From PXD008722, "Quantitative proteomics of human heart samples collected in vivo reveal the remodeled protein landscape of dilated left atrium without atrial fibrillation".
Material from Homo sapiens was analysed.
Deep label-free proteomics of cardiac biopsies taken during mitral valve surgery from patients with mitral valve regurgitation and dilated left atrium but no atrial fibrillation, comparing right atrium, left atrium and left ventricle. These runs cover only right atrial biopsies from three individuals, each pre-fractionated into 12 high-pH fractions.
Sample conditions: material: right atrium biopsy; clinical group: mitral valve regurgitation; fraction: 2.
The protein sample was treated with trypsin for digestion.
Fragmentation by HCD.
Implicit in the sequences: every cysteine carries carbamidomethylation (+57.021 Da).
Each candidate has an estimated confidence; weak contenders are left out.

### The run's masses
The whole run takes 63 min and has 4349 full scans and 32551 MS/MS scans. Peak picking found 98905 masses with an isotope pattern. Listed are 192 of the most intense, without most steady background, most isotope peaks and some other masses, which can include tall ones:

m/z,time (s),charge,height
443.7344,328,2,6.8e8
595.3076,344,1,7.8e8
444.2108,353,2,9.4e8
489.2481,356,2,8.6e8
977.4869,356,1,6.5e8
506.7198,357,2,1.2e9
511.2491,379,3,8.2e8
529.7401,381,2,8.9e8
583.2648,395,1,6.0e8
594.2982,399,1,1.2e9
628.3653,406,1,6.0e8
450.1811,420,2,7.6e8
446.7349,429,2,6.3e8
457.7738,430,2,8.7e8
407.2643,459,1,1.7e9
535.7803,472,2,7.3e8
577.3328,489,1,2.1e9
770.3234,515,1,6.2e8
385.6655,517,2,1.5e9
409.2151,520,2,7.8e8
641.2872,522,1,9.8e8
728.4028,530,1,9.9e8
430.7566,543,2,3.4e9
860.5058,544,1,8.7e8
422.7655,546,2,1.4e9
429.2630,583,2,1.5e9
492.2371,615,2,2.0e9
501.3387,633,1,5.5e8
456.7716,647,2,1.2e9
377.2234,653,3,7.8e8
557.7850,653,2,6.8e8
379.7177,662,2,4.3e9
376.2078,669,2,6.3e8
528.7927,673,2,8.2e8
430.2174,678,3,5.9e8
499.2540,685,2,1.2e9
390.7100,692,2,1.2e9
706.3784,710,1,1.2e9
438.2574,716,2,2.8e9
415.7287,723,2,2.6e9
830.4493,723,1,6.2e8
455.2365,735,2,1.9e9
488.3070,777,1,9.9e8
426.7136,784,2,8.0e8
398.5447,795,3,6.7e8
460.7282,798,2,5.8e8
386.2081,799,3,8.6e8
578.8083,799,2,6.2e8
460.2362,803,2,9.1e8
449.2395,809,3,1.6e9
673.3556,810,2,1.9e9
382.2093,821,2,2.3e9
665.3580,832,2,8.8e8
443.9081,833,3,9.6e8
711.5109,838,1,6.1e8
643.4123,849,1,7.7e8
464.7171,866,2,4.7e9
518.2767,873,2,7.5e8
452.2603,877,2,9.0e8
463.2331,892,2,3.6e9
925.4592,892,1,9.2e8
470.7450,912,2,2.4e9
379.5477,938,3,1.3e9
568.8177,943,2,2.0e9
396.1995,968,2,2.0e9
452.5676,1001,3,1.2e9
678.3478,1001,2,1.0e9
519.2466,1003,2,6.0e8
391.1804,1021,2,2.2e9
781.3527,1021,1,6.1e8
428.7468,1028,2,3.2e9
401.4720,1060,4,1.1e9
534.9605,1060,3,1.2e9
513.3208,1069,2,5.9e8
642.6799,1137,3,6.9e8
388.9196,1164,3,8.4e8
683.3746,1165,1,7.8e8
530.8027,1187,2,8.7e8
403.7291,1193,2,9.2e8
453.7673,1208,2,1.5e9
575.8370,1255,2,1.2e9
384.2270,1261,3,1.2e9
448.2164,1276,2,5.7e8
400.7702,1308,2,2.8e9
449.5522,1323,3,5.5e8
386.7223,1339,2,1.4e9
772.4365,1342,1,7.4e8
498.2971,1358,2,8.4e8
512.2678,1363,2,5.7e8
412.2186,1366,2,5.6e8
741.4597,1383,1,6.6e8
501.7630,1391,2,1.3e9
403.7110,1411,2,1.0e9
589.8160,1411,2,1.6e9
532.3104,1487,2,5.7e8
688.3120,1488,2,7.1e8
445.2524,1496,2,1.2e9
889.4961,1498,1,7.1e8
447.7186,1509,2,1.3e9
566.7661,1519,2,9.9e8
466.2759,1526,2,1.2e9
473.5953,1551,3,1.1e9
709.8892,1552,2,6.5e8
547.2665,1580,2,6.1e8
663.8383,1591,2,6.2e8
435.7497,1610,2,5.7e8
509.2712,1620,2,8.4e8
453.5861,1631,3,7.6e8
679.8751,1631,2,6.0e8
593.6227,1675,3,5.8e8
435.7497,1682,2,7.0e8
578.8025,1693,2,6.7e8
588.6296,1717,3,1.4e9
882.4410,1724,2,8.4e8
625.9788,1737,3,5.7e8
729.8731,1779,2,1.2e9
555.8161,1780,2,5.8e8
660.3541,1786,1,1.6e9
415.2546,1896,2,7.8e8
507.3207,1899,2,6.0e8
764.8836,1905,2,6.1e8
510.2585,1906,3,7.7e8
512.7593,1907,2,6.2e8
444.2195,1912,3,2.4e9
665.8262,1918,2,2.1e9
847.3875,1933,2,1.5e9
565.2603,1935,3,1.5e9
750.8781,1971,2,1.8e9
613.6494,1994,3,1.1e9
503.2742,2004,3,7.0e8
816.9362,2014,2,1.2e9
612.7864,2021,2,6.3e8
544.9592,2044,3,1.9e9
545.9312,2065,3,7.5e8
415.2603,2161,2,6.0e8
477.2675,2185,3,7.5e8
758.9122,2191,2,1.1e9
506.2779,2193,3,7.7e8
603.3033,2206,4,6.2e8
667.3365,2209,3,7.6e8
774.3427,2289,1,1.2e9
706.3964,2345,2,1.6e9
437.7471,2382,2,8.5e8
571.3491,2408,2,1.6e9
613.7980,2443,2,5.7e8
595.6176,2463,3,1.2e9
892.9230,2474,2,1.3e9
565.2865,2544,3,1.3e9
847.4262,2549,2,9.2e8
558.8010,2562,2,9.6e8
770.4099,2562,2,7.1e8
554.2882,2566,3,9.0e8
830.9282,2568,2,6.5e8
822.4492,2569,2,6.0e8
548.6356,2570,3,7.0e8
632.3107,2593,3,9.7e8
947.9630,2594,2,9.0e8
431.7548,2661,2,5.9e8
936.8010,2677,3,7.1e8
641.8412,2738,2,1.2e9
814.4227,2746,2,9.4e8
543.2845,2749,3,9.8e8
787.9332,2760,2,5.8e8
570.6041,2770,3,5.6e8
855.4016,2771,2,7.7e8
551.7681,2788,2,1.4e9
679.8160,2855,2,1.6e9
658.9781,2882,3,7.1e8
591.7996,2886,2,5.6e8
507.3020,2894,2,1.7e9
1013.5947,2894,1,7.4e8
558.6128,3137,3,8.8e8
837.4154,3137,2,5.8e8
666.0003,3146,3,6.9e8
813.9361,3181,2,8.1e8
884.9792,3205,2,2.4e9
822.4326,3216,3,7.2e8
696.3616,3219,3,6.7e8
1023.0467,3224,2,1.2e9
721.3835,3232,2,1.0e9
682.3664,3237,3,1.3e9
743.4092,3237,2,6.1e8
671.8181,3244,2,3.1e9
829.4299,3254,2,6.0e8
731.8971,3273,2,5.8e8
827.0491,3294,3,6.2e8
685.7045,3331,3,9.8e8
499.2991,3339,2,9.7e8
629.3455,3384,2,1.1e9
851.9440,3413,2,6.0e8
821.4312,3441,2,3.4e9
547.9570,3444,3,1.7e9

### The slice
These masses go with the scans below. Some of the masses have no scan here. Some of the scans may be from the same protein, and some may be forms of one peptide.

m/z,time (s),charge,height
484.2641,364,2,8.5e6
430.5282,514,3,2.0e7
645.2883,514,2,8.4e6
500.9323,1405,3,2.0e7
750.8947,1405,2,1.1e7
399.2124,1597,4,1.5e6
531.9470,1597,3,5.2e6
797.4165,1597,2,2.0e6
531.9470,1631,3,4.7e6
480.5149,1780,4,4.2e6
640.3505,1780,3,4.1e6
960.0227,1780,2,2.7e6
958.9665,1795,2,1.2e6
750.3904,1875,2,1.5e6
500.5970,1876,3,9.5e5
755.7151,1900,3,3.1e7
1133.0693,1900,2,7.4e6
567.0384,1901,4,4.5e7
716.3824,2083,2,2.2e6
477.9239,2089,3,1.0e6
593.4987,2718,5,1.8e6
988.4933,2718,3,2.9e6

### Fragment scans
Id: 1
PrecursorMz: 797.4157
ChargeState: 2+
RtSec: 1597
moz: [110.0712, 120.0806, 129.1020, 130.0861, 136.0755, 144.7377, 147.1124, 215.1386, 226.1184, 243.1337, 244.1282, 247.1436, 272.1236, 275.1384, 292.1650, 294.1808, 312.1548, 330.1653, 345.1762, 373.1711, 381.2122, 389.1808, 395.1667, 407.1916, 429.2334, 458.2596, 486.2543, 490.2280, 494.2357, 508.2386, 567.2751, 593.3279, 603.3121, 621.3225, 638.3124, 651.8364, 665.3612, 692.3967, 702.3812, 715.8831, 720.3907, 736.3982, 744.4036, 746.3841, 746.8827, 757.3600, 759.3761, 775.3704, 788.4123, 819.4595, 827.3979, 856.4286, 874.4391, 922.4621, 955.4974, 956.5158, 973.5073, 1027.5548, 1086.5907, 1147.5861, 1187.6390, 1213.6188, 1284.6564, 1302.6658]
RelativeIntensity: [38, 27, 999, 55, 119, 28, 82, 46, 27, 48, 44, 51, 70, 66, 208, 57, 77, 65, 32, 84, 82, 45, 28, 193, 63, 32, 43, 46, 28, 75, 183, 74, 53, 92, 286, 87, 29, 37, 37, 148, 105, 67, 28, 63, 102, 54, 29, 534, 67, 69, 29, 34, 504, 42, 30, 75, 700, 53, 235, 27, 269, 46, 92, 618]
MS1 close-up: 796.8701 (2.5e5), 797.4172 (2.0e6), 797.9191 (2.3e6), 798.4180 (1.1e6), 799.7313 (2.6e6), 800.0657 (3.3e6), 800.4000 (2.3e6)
Proposed peptide: YKDTIVVHAGESFK [almost certain]
Protein: Titin (TTN, Q8WZ42)
Peak assignments: 110.07 (immonium H); 120.08 (immonium F); 129.10 (y1-H2O); 130.09 (y1-NH3); 136.08 (immonium Y); 147.11 (y1); 215.14 (int TI); 244.13 (int KD); 275.14 (b2-NH3); 292.17 (b2); 294.18 (y2); 312.15 (int DTI-H2O); 330.17 (int DTI); 345.18 (int KDT); 381.21 (y3); 389.18 (b3-H2O); 395.17 (int HAGE); 407.19 (b3); 429.23 (int DTIV); 458.26 (int KDTI); 490.23 (b4-H2O); 508.24 (b4); 567.28 (y5); 593.33 (a5); 603.31 (b5-H2O); 621.32 (b5); 638.31 (y6); 651.84 (y12++); 692.40 (a6); 702.38 (b6-H2O); 715.88 (y13++); 720.39 (b6); 757.36 (y7-H2O); 775.37 (y7); 788.41 (precursor-H2O++); 819.46 (b7); 856.43 (y8-H2O); 874.44 (y8); 955.50 (y9-H2O); 956.52 (b8); 973.51 (y9); 1027.55 (b9); 1086.59 (y10); 1187.64 (y11); 1213.62 (b11); 1284.66 (y12-H2O); 1302.67 (y12)

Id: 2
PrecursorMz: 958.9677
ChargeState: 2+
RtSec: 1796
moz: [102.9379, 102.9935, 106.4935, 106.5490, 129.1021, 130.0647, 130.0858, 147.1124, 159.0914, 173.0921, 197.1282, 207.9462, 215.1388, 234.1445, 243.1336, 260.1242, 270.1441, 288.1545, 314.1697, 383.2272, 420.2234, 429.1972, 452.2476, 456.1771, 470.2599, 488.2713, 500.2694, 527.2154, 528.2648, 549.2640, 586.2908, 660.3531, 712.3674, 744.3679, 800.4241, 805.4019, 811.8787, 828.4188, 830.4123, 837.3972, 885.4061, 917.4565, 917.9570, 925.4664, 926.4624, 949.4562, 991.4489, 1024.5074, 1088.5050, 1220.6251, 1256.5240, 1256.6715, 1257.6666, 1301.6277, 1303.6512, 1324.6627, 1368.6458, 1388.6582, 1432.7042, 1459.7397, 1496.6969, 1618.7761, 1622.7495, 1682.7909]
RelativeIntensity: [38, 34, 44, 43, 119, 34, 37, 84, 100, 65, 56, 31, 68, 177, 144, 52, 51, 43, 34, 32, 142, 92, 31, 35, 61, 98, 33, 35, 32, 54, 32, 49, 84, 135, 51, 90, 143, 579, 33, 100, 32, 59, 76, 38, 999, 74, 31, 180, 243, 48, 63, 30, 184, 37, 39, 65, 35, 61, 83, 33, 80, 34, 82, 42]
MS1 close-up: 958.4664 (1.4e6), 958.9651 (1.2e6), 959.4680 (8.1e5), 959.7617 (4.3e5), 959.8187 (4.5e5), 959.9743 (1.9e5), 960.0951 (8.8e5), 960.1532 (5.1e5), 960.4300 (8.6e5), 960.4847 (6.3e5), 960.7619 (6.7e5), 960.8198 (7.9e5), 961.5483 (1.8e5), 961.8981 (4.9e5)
Proposed peptide: LEADVSGRPPPTM(+15.99)EWSK via the M+1 peak [almost certain]
Protein: Titin (TTN, Q8WZ42)
Peak assignments: 129.10 (y1-H2O); 130.09 (y1-NH3); 147.11 (y1); 159.09 (immonium W); 215.14 (a2); 234.14 (y2); 243.13 (b2); 314.17 (b3); 420.22 (y3); 429.20 (b4); 500.27 (a5); 528.26 (b5); 549.26 (y4); 712.37 (y13-CH4SO++); 744.37 (y13++); 800.42 (a8); 805.40 (y15-CH4SO++); 828.42 (b8); 837.40 (y15++); 885.41 (b16++); 925.47 (b9); 926.46 (precursor-CH4SO++); 949.46 (precursor-H2O++); 991.45 (y8); 1024.51 (y9-CH4SO); 1088.51 (y9); 1220.63 (b12); 1301.63 (y11); 1324.66 (y12-CH4SO); 1388.66 (y12); 1432.70 (b14-CH4SO); 1496.70 (b14); 1618.78 (b15-CH4SO); 1682.79 (b15)

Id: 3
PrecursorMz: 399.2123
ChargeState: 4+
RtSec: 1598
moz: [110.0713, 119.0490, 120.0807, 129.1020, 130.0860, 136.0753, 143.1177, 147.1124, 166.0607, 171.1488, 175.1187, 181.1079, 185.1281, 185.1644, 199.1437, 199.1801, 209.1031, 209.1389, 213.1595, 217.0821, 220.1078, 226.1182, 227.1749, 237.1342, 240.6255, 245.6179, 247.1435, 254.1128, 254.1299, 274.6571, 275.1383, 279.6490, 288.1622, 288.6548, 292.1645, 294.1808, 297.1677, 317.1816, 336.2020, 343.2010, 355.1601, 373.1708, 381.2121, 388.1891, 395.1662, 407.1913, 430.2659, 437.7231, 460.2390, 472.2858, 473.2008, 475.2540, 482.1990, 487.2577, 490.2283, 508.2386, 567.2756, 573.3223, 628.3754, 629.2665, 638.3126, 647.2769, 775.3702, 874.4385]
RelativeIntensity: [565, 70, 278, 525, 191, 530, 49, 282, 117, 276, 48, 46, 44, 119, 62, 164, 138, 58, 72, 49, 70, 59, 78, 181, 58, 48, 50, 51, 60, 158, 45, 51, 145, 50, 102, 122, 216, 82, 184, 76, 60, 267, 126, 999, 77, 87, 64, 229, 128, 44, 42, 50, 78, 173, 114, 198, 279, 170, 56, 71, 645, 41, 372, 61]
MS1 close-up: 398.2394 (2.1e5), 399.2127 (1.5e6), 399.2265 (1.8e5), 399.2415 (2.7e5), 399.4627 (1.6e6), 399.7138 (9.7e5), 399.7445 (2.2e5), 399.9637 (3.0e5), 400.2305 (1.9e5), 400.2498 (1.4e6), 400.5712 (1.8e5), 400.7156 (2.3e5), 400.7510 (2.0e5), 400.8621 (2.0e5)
The same neutral mass as scan 1, at another charge and at about the same time. The peaks in common include that scan's b4, y1, y2, y3, y5, y6, y7 and y8.
Proposed peptide: YKDTIVVHAGESFK [almost certain]
Protein: Titin (TTN, Q8WZ42)
Peak assignments: 110.07 (immonium H); 120.08 (immonium F); 129.10 (y1-H2O); 130.09 (y1-NH3); 136.08 (immonium Y); 147.11 (y1); 171.15 (int VV-CO); 181.11 (int HA-CO); 185.16 (int IV-CO); 199.14 (int VV); 209.10 (int HA); 209.14 (int VH-CO); 213.16 (int IV); 217.08 (int DT); 237.13 (int VH); 245.62 (b4-H2O++); 275.14 (b2-NH3); 292.16 (b2); 294.18 (y2); 336.20 (int VVH); 381.21 (y3); 388.19 (y7++); 395.17 (int HAGE); 407.19 (b3); 437.72 (y8++); 487.26 (y9++); 490.23 (b4-H2O); 508.24 (b4); 567.28 (y5); 638.31 (y6); 775.37 (y7); 874.44 (y8)

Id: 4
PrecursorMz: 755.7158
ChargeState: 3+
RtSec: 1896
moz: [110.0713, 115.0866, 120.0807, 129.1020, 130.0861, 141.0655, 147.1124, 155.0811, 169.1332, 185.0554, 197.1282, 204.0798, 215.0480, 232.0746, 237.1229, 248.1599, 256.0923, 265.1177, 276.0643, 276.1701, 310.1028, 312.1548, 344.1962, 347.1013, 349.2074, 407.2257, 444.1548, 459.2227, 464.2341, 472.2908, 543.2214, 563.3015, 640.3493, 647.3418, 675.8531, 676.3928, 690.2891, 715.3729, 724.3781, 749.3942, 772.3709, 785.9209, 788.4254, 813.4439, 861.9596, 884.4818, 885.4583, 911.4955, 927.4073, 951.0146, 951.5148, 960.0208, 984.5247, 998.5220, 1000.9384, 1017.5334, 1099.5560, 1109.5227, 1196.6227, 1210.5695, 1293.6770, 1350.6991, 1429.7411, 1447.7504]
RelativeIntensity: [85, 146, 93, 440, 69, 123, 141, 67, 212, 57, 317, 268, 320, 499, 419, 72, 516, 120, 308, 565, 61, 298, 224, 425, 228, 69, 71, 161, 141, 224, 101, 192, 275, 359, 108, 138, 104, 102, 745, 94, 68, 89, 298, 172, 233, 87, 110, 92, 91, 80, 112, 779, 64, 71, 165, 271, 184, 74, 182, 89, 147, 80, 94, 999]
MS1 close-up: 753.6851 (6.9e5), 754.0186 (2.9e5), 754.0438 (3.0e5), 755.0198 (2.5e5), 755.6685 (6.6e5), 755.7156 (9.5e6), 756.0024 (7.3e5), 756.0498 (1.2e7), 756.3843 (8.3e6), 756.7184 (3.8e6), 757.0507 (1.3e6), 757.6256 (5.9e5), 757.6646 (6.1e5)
Proposed peptide: ACDPVFKPGPPTNAHIVDTTK [almost certain]
Protein: Titin (TTN, Q8WZ42)
Peak assignments: 110.07 (immonium H); 120.08 (immonium F); 129.10 (y1-H2O); 130.09 (y1-NH3); 147.11 (y1); 155.08 (int PG); 169.13 (int PV-CO); 197.13 (int PV); 204.08 (a2); 232.07 (b2); 248.16 (y2); 276.06 (int CD); 276.17 (int FK); 312.15 (int DPV); 344.20 (int PVF); 347.10 (b3); 349.21 (y3); 407.23 (y7++); 444.15 (b4); 459.22 (int DPVF); 464.23 (y4); 472.29 (int PVFK); 543.22 (b5); 563.30 (y5); 640.35 (y18+++); 647.34 (y12++); 675.85 (y13++); 676.39 (y6); 690.29 (b6); 715.37 (y14-H2O++); 724.38 (y14++); 788.43 (y15++); 813.44 (y7); 861.96 (y16++); 884.48 (y8); 911.50 (y17++); 951.01 (y18-H2O++); 951.51 (y18-NH3++); 960.02 (y18++); 998.52 (y9); 1017.53 (y19++); 1196.62 (y11); 1293.68 (y12); 1350.70 (y13); 1429.74 (y14-H2O); 1447.75 (y14)

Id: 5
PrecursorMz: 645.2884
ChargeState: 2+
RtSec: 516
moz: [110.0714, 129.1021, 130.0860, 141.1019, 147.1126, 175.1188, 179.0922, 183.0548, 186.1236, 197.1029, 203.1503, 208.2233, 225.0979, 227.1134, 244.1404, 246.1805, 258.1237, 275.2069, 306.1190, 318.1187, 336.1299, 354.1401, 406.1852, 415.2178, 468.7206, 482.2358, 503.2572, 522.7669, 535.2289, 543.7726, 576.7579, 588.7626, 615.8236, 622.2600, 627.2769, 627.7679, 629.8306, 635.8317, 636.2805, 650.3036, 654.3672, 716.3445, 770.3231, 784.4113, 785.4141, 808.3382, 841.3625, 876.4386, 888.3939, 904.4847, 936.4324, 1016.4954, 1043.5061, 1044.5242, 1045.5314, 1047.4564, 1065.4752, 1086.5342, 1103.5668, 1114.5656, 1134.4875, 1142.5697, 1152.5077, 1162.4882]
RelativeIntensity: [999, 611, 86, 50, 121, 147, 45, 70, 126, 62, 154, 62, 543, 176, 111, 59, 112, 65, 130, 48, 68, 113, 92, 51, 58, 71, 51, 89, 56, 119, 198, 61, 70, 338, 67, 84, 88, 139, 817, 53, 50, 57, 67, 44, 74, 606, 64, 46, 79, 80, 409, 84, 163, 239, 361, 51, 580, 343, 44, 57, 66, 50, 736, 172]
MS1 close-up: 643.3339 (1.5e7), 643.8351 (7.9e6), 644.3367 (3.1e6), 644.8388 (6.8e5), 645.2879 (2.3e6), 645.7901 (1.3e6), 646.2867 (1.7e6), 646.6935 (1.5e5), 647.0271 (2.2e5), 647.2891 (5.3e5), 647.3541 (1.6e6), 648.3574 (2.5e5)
Proposed peptide: HSEKWSECAR [almost certain]
Protein: Titin (TTN, Q8WZ42)
Peak assignments: 110.07 (immonium H); 175.12 (y1); 197.10 (a2); 225.10 (b2); 336.13 (b3-H2O); 354.14 (b3); 406.19 (y3); 468.72 (y7++); 482.24 (b4); 535.23 (y4); 576.76 (y9++); 622.26 (y5); 636.28 (precursor-H2O++); 650.30 (b5-H2O); 808.34 (y6); 936.43 (y7); 1047.46 (y8-H2O); 1065.48 (y8); 1134.49 (y9-H2O); 1152.51 (y9)

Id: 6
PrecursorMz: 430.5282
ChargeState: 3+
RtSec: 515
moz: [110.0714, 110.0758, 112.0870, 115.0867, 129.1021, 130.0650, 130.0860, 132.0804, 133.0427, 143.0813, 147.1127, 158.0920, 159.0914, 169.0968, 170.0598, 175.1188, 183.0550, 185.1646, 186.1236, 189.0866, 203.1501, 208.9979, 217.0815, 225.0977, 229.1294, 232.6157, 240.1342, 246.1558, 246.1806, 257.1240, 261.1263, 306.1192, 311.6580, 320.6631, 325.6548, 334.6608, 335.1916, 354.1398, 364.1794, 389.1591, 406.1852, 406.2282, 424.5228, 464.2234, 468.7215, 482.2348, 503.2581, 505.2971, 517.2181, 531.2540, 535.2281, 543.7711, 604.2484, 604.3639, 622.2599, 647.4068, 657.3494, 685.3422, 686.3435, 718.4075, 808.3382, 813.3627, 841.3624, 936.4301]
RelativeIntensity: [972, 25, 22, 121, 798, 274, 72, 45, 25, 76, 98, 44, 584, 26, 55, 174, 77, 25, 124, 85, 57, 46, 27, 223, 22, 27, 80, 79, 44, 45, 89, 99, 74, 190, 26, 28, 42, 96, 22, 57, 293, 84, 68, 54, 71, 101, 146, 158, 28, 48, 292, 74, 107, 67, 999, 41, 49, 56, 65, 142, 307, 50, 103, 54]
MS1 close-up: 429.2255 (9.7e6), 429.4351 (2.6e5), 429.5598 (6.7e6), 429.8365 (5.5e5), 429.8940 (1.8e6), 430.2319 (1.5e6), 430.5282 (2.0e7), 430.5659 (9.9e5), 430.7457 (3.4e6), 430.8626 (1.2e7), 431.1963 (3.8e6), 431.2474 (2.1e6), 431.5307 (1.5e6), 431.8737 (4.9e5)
The same neutral mass as scan 5, at another charge and at about the same time. Shared peaks include that scan's b4, y1, y3, y4, y5, y6, y7 and y7++.
Proposed peptide: HSEKWSECAR [almost certain]
Protein: Titin (TTN, Q8WZ42)
Peak assignments: 110.07 (immonium H); 112.09 (immonium R-NH3); 133.04 (immonium C(cam)); 158.09 (y1-NH3); 159.09 (immonium W); 175.12 (y1); 189.09 (int SE-CO); 217.08 (int SE); 225.10 (b2); 229.13 (y2-NH3); 232.62 (b4-H2O++); 246.16 (y2); 325.65 (b5-H2O++); 334.66 (b5++); 354.14 (b3); 389.16 (y3-NH3); 406.19 (y3); 424.52 (precursor-H2O+++); 464.22 (b4-H2O); 468.72 (y7++); 482.23 (b4); 517.22 (y4-H2O); 531.25 (int SEKW); 535.23 (y4); 604.25 (y5-H2O); 622.26 (y5); 808.34 (y6); 936.43 (y7)

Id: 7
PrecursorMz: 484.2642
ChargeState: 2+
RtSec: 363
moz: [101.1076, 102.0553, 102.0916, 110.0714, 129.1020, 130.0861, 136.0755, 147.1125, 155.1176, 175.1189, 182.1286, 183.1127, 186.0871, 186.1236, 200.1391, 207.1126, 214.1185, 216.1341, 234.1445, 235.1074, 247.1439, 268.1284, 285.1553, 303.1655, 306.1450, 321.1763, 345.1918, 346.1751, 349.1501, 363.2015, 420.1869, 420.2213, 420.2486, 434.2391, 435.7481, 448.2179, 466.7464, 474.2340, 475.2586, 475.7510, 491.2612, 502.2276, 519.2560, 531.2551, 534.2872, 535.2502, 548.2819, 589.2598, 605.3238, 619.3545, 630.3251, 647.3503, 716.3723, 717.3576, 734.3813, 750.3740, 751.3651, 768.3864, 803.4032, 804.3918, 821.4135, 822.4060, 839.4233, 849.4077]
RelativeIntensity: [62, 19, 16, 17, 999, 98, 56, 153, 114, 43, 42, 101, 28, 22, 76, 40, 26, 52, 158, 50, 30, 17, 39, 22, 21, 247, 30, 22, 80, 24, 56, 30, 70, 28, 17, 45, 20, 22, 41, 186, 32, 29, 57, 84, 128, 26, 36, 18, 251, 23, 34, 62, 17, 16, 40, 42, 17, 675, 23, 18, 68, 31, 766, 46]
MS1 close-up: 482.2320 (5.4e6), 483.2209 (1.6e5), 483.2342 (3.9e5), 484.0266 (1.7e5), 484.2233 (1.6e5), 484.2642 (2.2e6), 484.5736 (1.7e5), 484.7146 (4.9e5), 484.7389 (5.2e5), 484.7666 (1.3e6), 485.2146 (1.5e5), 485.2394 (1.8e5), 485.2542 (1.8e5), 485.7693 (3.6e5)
Proposed peptide: KAYANVSSK [almost certain]
Protein: Titin (TTN, Q8WZ42)
Peak assignments: 101.11 (a1); 129.10 (y1-H2O); 130.09 (y1-NH3); 136.08 (immonium Y); 147.11 (y1); 182.13 (b2-H2O); 183.11 (b2-NH3); 186.09 (int AN); 186.12 (int NV-CO); 200.14 (b2); 207.11 (int AY-CO); 214.12 (int NV); 216.13 (y2-H2O); 234.14 (y2); 235.11 (int AY); 285.16 (int ANV); 303.17 (y6++); 306.15 (int AYA); 321.18 (y3); 345.19 (b3-H2O); 346.18 (b3-NH3); 349.15 (int YAN); 363.20 (b3); 420.19 (int AYAN); 420.25 (y4); 434.24 (b4); 448.22 (int YANV); 475.26 (precursor-H2O++); 475.75 (precursor-NH3++); 531.26 (b5-NH3); 534.29 (y5); 548.28 (b5); 605.32 (y6); 619.35 (a6); 630.33 (b6-NH3); 647.35 (b6); 716.37 (b7-H2O); 717.36 (b7-NH3); 734.38 (b7); 750.37 (y7-H2O); 751.37 (y7-NH3); 768.39 (y7); 803.40 (b8-H2O); 804.39 (b8-NH3); 821.41 (b8); 839.42 (y8)

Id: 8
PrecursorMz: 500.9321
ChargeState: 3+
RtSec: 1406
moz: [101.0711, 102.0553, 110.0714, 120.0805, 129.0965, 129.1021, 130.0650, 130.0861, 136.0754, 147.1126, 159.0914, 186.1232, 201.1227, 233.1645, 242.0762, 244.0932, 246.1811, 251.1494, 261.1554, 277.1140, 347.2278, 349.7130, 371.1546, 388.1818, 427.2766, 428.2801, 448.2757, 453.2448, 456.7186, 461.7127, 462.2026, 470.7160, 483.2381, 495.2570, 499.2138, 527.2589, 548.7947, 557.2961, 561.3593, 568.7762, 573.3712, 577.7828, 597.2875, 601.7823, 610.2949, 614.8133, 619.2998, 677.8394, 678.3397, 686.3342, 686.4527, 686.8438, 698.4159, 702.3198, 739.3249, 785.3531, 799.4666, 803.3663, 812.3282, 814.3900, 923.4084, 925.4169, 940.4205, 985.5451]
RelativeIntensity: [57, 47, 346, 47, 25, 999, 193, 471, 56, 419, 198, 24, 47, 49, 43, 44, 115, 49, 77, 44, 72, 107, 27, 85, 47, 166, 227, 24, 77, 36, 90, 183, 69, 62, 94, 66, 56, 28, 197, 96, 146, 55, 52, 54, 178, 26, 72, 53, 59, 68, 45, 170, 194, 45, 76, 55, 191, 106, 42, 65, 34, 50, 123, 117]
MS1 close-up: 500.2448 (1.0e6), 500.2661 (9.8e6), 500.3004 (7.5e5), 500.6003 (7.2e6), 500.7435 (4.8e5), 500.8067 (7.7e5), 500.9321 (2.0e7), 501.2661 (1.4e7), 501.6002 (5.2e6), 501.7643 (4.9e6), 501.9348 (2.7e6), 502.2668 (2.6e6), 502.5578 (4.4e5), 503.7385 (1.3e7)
Proposed peptide: KGSDQWTHITTVK [almost certain]
Protein: Titin (TTN, Q8WZ42)
Peak assignments: 101.07 (immonium Q); 110.07 (immonium H); 129.10 (y1-H2O); 130.09 (y1-NH3); 147.11 (y1); 159.09 (immonium W); 186.12 (b2); 201.12 (int TV); 244.09 (int DQ); 246.18 (y2); 251.15 (int HI); 347.23 (y3); 349.71 (y6++); 371.15 (b4-NH3); 388.18 (b4); 448.28 (y4); 453.24 (int THIT); 461.71 (b8-H2O++); 462.20 (b8-NH3++); 470.72 (b8++); 495.26 (precursor-NH3+++); 499.21 (b5-NH3); 527.26 (b9++); 548.79 (y9-NH3++); 561.36 (y5); 568.78 (b10-H2O++); 577.78 (b10++); 614.81 (y10++); 619.30 (b11-H2O++); 677.84 (b12++); 678.34 (b12++ 13C); 686.84 (y12++); 698.42 (y6); 702.32 (b6); 785.35 (b7-H2O); 799.47 (y7); 803.37 (b7); 940.42 (b8); 985.55 (y8)

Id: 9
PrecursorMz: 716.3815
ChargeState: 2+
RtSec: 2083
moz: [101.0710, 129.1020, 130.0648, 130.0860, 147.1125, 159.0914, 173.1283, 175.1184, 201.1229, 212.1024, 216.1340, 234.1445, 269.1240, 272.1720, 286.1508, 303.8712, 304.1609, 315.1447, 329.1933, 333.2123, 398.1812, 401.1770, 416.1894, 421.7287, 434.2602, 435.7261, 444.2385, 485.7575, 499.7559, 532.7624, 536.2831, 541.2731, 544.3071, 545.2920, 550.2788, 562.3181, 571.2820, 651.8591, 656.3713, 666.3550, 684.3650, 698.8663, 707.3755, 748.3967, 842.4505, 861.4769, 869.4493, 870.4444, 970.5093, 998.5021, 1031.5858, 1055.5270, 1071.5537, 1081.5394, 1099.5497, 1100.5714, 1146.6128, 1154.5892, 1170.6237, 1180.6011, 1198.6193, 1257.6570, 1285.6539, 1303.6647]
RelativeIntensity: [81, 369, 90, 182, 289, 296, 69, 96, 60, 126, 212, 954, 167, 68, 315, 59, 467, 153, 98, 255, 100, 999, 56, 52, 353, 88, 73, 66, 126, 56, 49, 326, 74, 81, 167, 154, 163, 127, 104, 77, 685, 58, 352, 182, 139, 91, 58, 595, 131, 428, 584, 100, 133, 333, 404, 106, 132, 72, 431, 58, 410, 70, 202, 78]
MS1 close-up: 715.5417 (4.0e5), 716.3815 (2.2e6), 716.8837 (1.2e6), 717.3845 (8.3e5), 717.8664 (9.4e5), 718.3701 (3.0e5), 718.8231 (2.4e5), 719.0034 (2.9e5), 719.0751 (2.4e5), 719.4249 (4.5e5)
Proposed peptide: ERN(+0.98)GILWQTVSK [almost certain]
Protein: Titin (TTN, Q8WZ42)
Peak assignments: 101.07 (immonium Q); 129.10 (y1-H2O); 130.09 (y1-NH3); 147.11 (y1); 159.09 (immonium W); 173.13 (int TV-CO); 201.12 (int TV); 216.13 (y2-H2O); 234.14 (y2); 269.12 (b2-NH3); 286.15 (b2); 315.14 (int WQ); 333.21 (y3); 398.18 (int WQT-H2O); 401.18 (b3); 416.19 (int WQT); 434.26 (y4); 435.73 (b7++); 499.76 (b8++); 541.27 (b9-H2O++); 544.31 (y5-H2O); 545.29 (y5-NH3); 550.28 (b9++); 562.32 (y5); 571.28 (b5); 651.86 (y11++); 656.37 (a6); 666.36 (b6-H2O); 684.37 (b6); 707.38 (precursor-H2O++); 748.40 (y6); 842.45 (a7); 861.48 (y7); 870.44 (b7); 970.51 (a8); 998.50 (b8); 1031.59 (y9); 1071.55 (a9); 1081.54 (b9-H2O); 1099.55 (b9); 1146.61 (y10); 1170.62 (a10); 1180.60 (b10-H2O); 1198.62 (b10); 1257.66 (a11); 1285.65 (b11)

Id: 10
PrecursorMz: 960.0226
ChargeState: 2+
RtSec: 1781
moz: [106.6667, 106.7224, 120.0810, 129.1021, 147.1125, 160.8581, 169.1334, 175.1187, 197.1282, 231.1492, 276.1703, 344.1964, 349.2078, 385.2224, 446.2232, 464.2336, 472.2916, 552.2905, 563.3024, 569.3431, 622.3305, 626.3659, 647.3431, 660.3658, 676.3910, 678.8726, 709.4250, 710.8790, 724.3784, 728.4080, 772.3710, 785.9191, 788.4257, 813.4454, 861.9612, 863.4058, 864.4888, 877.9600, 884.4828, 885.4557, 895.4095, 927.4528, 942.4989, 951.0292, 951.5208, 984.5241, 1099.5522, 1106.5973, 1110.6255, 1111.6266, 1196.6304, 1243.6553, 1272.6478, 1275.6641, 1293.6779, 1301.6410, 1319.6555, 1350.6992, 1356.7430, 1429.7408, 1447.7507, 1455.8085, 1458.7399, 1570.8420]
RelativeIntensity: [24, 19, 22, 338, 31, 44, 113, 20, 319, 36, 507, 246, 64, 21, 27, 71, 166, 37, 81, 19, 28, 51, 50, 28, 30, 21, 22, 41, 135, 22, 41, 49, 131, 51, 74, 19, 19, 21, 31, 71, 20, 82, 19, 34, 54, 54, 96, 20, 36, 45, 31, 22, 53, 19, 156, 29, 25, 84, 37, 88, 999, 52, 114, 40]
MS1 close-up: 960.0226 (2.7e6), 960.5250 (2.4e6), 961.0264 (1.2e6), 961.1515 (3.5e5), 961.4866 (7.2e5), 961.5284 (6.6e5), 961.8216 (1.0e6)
Against scan 4, the neutral mass is about 346.09 Da lighter. Shared peaks include that scan's y11, y12, y12++, y13, y14, y14++, y15++ and y16++. Shifted by that mass: that scan's b5 to 197.13 (b2 here), b6 to 344.20 (b3 here).
Proposed peptide: PVFKPGPPTNAHIVDTTK [almost certain]
Protein: Titin (TTN, Q8WZ42)
Peak assignments: 120.08 (immonium F); 129.10 (y1-H2O); 147.11 (y1); 169.13 (a2); 197.13 (b2); 276.17 (int FK); 344.20 (b3); 349.21 (y3); 446.22 (y4-H2O); 464.23 (y4); 472.29 (b4); 563.30 (y5); 569.34 (b5); 622.33 (b12++); 626.37 (b6); 647.34 (y12++); 676.39 (y6); 678.87 (b13++); 724.38 (y14++); 728.41 (b14++); 785.92 (b15++); 788.43 (y15++); 813.45 (y7); 861.96 (y16++); 877.96 (b17-H2O++); 884.48 (y8); 1106.60 (b11); 1196.63 (y11); 1243.66 (b12); 1275.66 (y12-H2O); 1293.68 (y12); 1350.70 (y13); 1356.74 (b13); 1429.74 (y14-H2O); 1447.75 (y14); 1455.81 (b14); 1570.84 (b15)

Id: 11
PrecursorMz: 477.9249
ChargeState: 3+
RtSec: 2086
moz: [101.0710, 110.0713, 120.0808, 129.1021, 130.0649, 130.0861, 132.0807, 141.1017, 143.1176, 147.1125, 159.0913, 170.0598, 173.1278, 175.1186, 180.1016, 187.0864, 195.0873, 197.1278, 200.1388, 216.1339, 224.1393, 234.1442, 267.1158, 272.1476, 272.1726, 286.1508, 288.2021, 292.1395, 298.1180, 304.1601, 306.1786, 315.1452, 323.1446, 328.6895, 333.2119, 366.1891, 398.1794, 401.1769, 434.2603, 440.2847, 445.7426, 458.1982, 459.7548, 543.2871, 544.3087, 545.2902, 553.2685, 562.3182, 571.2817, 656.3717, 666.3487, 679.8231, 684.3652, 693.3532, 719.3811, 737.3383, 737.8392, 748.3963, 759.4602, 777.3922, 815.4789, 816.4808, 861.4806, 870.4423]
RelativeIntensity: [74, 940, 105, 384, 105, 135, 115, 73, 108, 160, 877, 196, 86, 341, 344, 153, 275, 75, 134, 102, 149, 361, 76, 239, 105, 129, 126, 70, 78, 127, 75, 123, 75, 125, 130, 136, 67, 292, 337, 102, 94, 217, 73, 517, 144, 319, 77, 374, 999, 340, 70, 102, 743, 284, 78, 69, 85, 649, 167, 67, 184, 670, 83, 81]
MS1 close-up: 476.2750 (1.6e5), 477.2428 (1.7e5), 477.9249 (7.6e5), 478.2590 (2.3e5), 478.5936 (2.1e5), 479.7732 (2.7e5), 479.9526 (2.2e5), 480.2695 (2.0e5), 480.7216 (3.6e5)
Same neutral mass as scan 9, in a different charge state and at about the same time. Shared peaks include scan 9's b7, y1, y2, y3, y4, y5, y6 and y7.
Proposed peptide: ERN(+0.98)GILWQTVSK [almost certain]
Protein: Titin (TTN, Q8WZ42)
Peak assignments: 101.07 (immonium Q); 129.10 (y1-H2O); 130.09 (y1-NH3); 147.11 (y1); 159.09 (immonium W); 216.13 (y2-H2O); 234.14 (y2); 286.15 (b2); 315.15 (int WQ); 333.21 (y3); 366.19 (y6-NH3++); 401.18 (b3); 434.26 (y4); 458.20 (b4); 543.29 (a5); 544.31 (y5-H2O); 545.29 (y5-NH3); 553.27 (b5-H2O); 562.32 (y5); 571.28 (b5); 656.37 (a6); 666.35 (b6-H2O); 684.37 (b6); 748.40 (y6); 861.48 (y7); 870.44 (b7)

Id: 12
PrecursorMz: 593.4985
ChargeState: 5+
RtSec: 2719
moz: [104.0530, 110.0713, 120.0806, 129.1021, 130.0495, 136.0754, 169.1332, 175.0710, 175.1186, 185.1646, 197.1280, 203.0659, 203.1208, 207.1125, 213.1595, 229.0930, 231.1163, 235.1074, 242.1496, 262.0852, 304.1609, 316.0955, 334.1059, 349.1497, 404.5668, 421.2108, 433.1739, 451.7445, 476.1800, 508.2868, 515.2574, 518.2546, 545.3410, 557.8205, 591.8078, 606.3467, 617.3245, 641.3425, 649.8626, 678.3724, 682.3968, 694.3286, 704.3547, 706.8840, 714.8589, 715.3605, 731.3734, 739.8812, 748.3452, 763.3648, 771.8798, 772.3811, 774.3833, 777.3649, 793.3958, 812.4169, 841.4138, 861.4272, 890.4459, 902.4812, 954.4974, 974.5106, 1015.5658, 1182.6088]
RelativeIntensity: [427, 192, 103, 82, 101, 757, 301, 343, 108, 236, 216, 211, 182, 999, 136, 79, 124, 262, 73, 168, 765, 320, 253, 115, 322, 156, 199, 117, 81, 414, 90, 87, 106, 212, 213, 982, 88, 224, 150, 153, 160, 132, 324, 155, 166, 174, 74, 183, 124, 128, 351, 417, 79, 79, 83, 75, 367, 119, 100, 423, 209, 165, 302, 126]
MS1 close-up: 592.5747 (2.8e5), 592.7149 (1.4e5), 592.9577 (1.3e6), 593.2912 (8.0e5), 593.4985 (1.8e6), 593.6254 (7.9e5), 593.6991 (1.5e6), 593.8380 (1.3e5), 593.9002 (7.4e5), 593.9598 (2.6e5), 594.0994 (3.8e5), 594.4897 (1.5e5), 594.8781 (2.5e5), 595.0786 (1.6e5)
Proposed peptide: DSMVIQWHEPVNNGGSPVIGYHLERK via the M+1 peak [highly likely]
Protein: Titin (TTN, Q8WZ42)
Peak assignments: 104.05 (immonium M); 110.07 (immonium H); 129.10 (y1-H2O); 136.08 (immonium Y); 169.13 (int PV-CO); 175.07 (a2); 185.16 (int VI-CO); 197.13 (int PV); 203.07 (b2); 203.12 (int MV-CO); 213.16 (int VI); 229.09 (int NN); 231.12 (int MV); 242.15 (int IQ); 316.10 (b3-H2O); 334.11 (b3); 404.57 (y10+++); 433.17 (b4); 451.74 (y7++); 508.29 (y8++); 545.34 (y4); 557.82 (y9++); 606.35 (y10++); 649.86 (y11++); 678.37 (y12++); 682.40 (y5); 706.88 (y13++); 812.42 (y15-NH3++); 902.48 (y7); 974.51 (y18-H2O++); 1015.57 (y8)

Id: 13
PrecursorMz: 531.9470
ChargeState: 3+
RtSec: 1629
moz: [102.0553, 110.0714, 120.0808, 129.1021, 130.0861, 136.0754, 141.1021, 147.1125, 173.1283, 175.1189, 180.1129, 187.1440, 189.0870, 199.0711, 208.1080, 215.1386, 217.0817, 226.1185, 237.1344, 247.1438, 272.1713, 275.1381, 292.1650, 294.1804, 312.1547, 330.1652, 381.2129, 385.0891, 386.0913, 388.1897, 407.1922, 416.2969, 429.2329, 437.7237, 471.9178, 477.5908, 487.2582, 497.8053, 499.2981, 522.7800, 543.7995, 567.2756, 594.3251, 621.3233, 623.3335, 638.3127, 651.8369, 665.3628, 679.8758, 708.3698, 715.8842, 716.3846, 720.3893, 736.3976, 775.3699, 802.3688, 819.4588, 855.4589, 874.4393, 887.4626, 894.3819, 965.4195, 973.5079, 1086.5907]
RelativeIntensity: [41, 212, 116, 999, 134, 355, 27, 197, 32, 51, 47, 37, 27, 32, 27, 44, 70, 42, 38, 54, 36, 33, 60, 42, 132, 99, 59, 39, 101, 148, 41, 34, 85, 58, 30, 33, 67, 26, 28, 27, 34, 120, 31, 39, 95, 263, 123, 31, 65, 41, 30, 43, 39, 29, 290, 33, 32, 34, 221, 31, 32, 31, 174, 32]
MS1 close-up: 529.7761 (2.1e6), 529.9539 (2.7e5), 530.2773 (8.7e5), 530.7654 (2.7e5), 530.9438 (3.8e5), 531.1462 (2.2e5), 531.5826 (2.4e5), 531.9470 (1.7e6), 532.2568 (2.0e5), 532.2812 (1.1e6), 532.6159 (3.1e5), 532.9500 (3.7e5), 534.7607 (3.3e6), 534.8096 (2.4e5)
The same neutral mass as scan 3, in a different charge state. Shared peaks include scan 3's y3, y5, y6, y7, y7++, y8, y8++ and y9++.
Proposed peptide: YKDTIVVHAGESFK [almost certain]
Protein: Titin (TTN, Q8WZ42)
Peak assignments: 102.06 (immonium E); 110.07 (immonium H); 120.08 (immonium F); 129.10 (y1-H2O); 130.09 (y1-NH3); 136.08 (immonium Y); 147.11 (y1); 187.14 (int TI-CO); 189.09 (int DT-CO); 199.07 (int DT-H2O); 215.14 (int TI); 217.08 (int DT); 237.13 (int VH); 275.14 (b2-NH3); 292.17 (b2); 294.18 (y2); 312.15 (int DTI-H2O); 330.17 (int DTI); 381.21 (y3); 388.19 (y7++); 407.19 (b3); 429.23 (int DTIV); 437.72 (y8++); 477.59 (y13+++); 487.26 (y9++); 543.80 (y10++); 567.28 (y5); 594.33 (y11++); 621.32 (b5); 638.31 (y6); 651.84 (y12++); 715.88 (y13++); 716.38 (y13++ 13C); 720.39 (b6); 775.37 (y7); 819.46 (b7); 874.44 (y8); 973.51 (y9); 1086.59 (y10)

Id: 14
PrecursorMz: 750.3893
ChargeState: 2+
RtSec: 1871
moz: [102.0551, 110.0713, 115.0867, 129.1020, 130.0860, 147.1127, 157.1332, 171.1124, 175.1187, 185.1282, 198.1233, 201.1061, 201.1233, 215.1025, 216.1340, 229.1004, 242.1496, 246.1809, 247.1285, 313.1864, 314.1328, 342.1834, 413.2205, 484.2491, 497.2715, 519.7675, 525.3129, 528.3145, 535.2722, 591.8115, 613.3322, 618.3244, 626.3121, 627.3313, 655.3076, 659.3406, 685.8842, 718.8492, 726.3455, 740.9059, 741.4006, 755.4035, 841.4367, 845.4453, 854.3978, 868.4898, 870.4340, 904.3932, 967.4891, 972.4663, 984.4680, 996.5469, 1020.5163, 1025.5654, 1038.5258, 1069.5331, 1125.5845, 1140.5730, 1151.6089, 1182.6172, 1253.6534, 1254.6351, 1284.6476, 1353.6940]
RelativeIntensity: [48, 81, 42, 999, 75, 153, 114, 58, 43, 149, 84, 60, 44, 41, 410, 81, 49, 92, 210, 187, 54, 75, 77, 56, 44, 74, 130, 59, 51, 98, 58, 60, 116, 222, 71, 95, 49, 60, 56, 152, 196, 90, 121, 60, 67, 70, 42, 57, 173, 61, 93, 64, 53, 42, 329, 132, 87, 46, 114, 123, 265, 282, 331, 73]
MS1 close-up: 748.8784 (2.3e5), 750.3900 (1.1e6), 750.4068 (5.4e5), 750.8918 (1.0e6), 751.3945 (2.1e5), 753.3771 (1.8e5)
Proposed peptide: SKPSKPSEPMLALD [almost certain]
Protein: Titin (TTN, Q8WZ42)
Peak assignments: 102.06 (immonium E); 198.12 (b2-H2O); 216.13 (b2); 247.13 (y2); 313.19 (b3); 314.13 (int PSE); 342.18 (int PML); 413.22 (int PMLA); 497.27 (int PSKPS); 528.31 (b5); 535.27 (b10++); 591.81 (b11++); 618.32 (b12-H2O++); 626.31 (int PSKPSE); 627.33 (b12++); 655.31 (int PSEPML); 659.34 (y6); 841.44 (b8); 972.47 (y9); 1069.53 (b10); 1182.62 (b11); 1253.65 (b12); 1284.65 (y12)

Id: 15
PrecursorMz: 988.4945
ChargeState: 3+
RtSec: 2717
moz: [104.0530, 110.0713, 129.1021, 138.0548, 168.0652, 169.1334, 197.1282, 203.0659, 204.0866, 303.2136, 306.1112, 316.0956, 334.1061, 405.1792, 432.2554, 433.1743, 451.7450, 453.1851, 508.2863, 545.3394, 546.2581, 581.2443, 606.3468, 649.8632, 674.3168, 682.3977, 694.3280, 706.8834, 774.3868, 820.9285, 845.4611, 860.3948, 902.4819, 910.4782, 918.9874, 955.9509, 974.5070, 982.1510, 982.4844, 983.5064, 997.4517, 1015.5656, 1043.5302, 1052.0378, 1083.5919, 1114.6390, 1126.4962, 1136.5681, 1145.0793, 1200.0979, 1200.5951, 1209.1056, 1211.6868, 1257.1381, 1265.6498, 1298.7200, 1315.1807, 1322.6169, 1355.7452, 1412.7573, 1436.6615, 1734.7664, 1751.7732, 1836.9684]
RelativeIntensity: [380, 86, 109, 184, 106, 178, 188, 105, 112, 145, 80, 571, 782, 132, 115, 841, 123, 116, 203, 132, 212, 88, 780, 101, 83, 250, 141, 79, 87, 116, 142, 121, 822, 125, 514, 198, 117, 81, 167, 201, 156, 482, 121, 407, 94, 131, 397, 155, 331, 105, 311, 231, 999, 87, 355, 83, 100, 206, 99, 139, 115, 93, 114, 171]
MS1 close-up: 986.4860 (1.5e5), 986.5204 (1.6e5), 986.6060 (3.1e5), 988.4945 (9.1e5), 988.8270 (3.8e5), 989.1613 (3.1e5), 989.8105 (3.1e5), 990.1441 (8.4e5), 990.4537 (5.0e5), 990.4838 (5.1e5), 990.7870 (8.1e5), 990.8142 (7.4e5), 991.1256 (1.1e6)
Proposed peptide: DSMVIQWHEPVNNGGSPVIGYHLERK via the M+1 peak [almost certain]
Protein: Titin (TTN, Q8WZ42)
Peak assignments: 104.05 (immonium M); 110.07 (immonium H); 129.10 (y1-H2O); 169.13 (int PV-CO); 197.13 (int PV); 203.07 (b2); 303.21 (y2); 306.11 (a3); 316.10 (b3-H2O); 334.11 (b3); 405.18 (a4); 432.26 (y3); 433.17 (b4); 451.75 (y7++); 453.19 (int WHE); 508.29 (y8++); 545.34 (y4); 546.26 (b5); 581.24 (int QWHE); 606.35 (y10++); 649.86 (y11++); 674.32 (b6); 682.40 (y5); 706.88 (y13++); 820.93 (y15++); 845.46 (y6); 860.39 (b7); 902.48 (y7); 910.48 (y17-NH3++); 918.99 (y17++); 974.51 (y18-H2O++); 982.15 (precursor-H2O+++); 982.48 (precursor-NH3+++); 983.51 (y18++); 997.45 (b8); 1015.57 (y8); 1043.53 (y19-NH3++); 1052.04 (y19++); 1114.64 (y9); 1126.50 (b9); 1136.57 (y20-NH3++); 1145.08 (y20++); 1200.10 (y21-H2O++); 1200.60 (y21-NH3++); 1209.11 (y21++); 1211.69 (y10); 1257.14 (y22-NH3++); 1265.65 (y22++); 1298.72 (y11); 1315.18 (y23++); 1322.62 (b11); 1355.75 (y12); 1412.76 (y13); 1436.66 (b12); 1751.77 (b16); 1836.97 (y17)

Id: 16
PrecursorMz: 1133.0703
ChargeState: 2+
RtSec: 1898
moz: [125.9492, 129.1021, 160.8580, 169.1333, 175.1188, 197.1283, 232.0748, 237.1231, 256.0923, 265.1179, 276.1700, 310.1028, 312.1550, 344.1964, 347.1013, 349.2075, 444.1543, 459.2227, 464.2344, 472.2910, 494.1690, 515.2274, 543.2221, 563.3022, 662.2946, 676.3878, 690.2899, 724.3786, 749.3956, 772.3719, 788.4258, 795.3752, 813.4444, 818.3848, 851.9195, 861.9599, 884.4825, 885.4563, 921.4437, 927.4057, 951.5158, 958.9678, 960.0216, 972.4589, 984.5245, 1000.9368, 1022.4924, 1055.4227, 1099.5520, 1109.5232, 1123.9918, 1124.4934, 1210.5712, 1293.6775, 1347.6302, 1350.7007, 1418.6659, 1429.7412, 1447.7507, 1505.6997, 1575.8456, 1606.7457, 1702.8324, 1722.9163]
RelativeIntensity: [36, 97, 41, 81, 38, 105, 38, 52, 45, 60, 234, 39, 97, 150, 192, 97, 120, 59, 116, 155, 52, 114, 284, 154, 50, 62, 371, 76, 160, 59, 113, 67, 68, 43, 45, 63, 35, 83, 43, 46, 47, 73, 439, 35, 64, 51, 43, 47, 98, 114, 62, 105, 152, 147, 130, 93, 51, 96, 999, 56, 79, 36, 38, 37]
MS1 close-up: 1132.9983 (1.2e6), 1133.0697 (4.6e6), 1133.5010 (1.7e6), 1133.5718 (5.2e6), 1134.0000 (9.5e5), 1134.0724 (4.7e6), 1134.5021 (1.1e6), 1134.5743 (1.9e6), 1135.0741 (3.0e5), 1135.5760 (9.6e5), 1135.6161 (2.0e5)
The same neutral mass as scan 4, in a different charge state and at about the same time. Shared peaks include that scan's y8, y12, y13, y14, y14++, y15++, y16++ and y18++.
Proposed peptide: ACDPVFKPGPPTNAHIVDTTK [almost certain]
Protein: Titin (TTN, Q8WZ42)
Peak assignments: 129.10 (y1-H2O); 169.13 (int PV-CO); 197.13 (int PV); 232.07 (b2); 276.17 (int FK); 312.16 (int DPV); 344.20 (int PVF); 347.10 (b3); 349.21 (y3); 444.15 (b4); 459.22 (int DPVF); 464.23 (y4); 472.29 (int PVFK); 515.23 (a5); 543.22 (b5); 563.30 (y5); 662.29 (a6); 676.39 (y6); 690.29 (b6); 724.38 (y14++); 788.43 (y15++); 795.38 (b15++); 813.44 (y7); 818.38 (b7); 851.92 (b16++); 861.96 (y16++); 884.48 (y8); 951.52 (y18-NH3++); 958.97 (b18++); 960.02 (y18++); 972.46 (b9); 1293.68 (y12); 1350.70 (y13); 1429.74 (y14-H2O); 1447.75 (y14); 1575.85 (y15); 1702.83 (b16); 1722.92 (y16)

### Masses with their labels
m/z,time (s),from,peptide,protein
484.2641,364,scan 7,KAYANVSSK,TTN
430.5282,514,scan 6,HSEKWSECAR,TTN
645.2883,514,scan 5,HSEKWSECAR,TTN
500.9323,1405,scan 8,KGSDQWTHITTVK,TTN
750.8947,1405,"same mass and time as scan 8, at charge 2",KGSDQWTHITTVK,TTN
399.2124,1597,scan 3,YKDTIVVHAGESFK,TTN
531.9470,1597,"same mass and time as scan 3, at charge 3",YKDTIVVHAGESFK,TTN
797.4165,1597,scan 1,YKDTIVVHAGESFK,TTN
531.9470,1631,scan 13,YKDTIVVHAGESFK,TTN
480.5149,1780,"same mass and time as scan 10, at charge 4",PVFKPGPPTNAHIVDTTK,TTN
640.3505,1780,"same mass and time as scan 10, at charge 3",PVFKPGPPTNAHIVDTTK,TTN
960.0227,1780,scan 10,PVFKPGPPTNAHIVDTTK,TTN
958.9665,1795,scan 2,LEADVSGRPPPTM(+15.99)EWSK via the M+1 peak,TTN
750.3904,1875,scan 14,SKPSKPSEPMLALD,TTN
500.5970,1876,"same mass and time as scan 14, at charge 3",SKPSKPSEPMLALD,TTN
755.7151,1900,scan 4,ACDPVFKPGPPTNAHIVDTTK,TTN
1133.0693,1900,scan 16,ACDPVFKPGPPTNAHIVDTTK,TTN
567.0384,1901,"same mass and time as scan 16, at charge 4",ACDPVFKPGPPTNAHIVDTTK,TTN
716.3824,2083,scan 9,ERN(+0.98)GILWQTVSK,TTN
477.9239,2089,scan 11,ERN(+0.98)GILWQTVSK,TTN
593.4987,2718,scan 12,DSMVIQWHEPVNNGGSPVIGYHLERK via the M+1 peak,TTN
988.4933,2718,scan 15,DSMVIQWHEPVNNGGSPVIGYHLERK via the M+1 peak,TTN

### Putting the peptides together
- Scans 1, 2, 3, 4, 5, 6, 7, 8, 9, 10, 11, 12, 13, 14, 15 and 16: 10 peptides of Titin (TTN, Q8WZ42). These scans cover residues 21933-21945, 22226-22237, 22269-22282, 22408-22424, 23476-23489, 24100-24109, 24364-24389, 24840-24860 and 25087-25095 of its 34350 residues.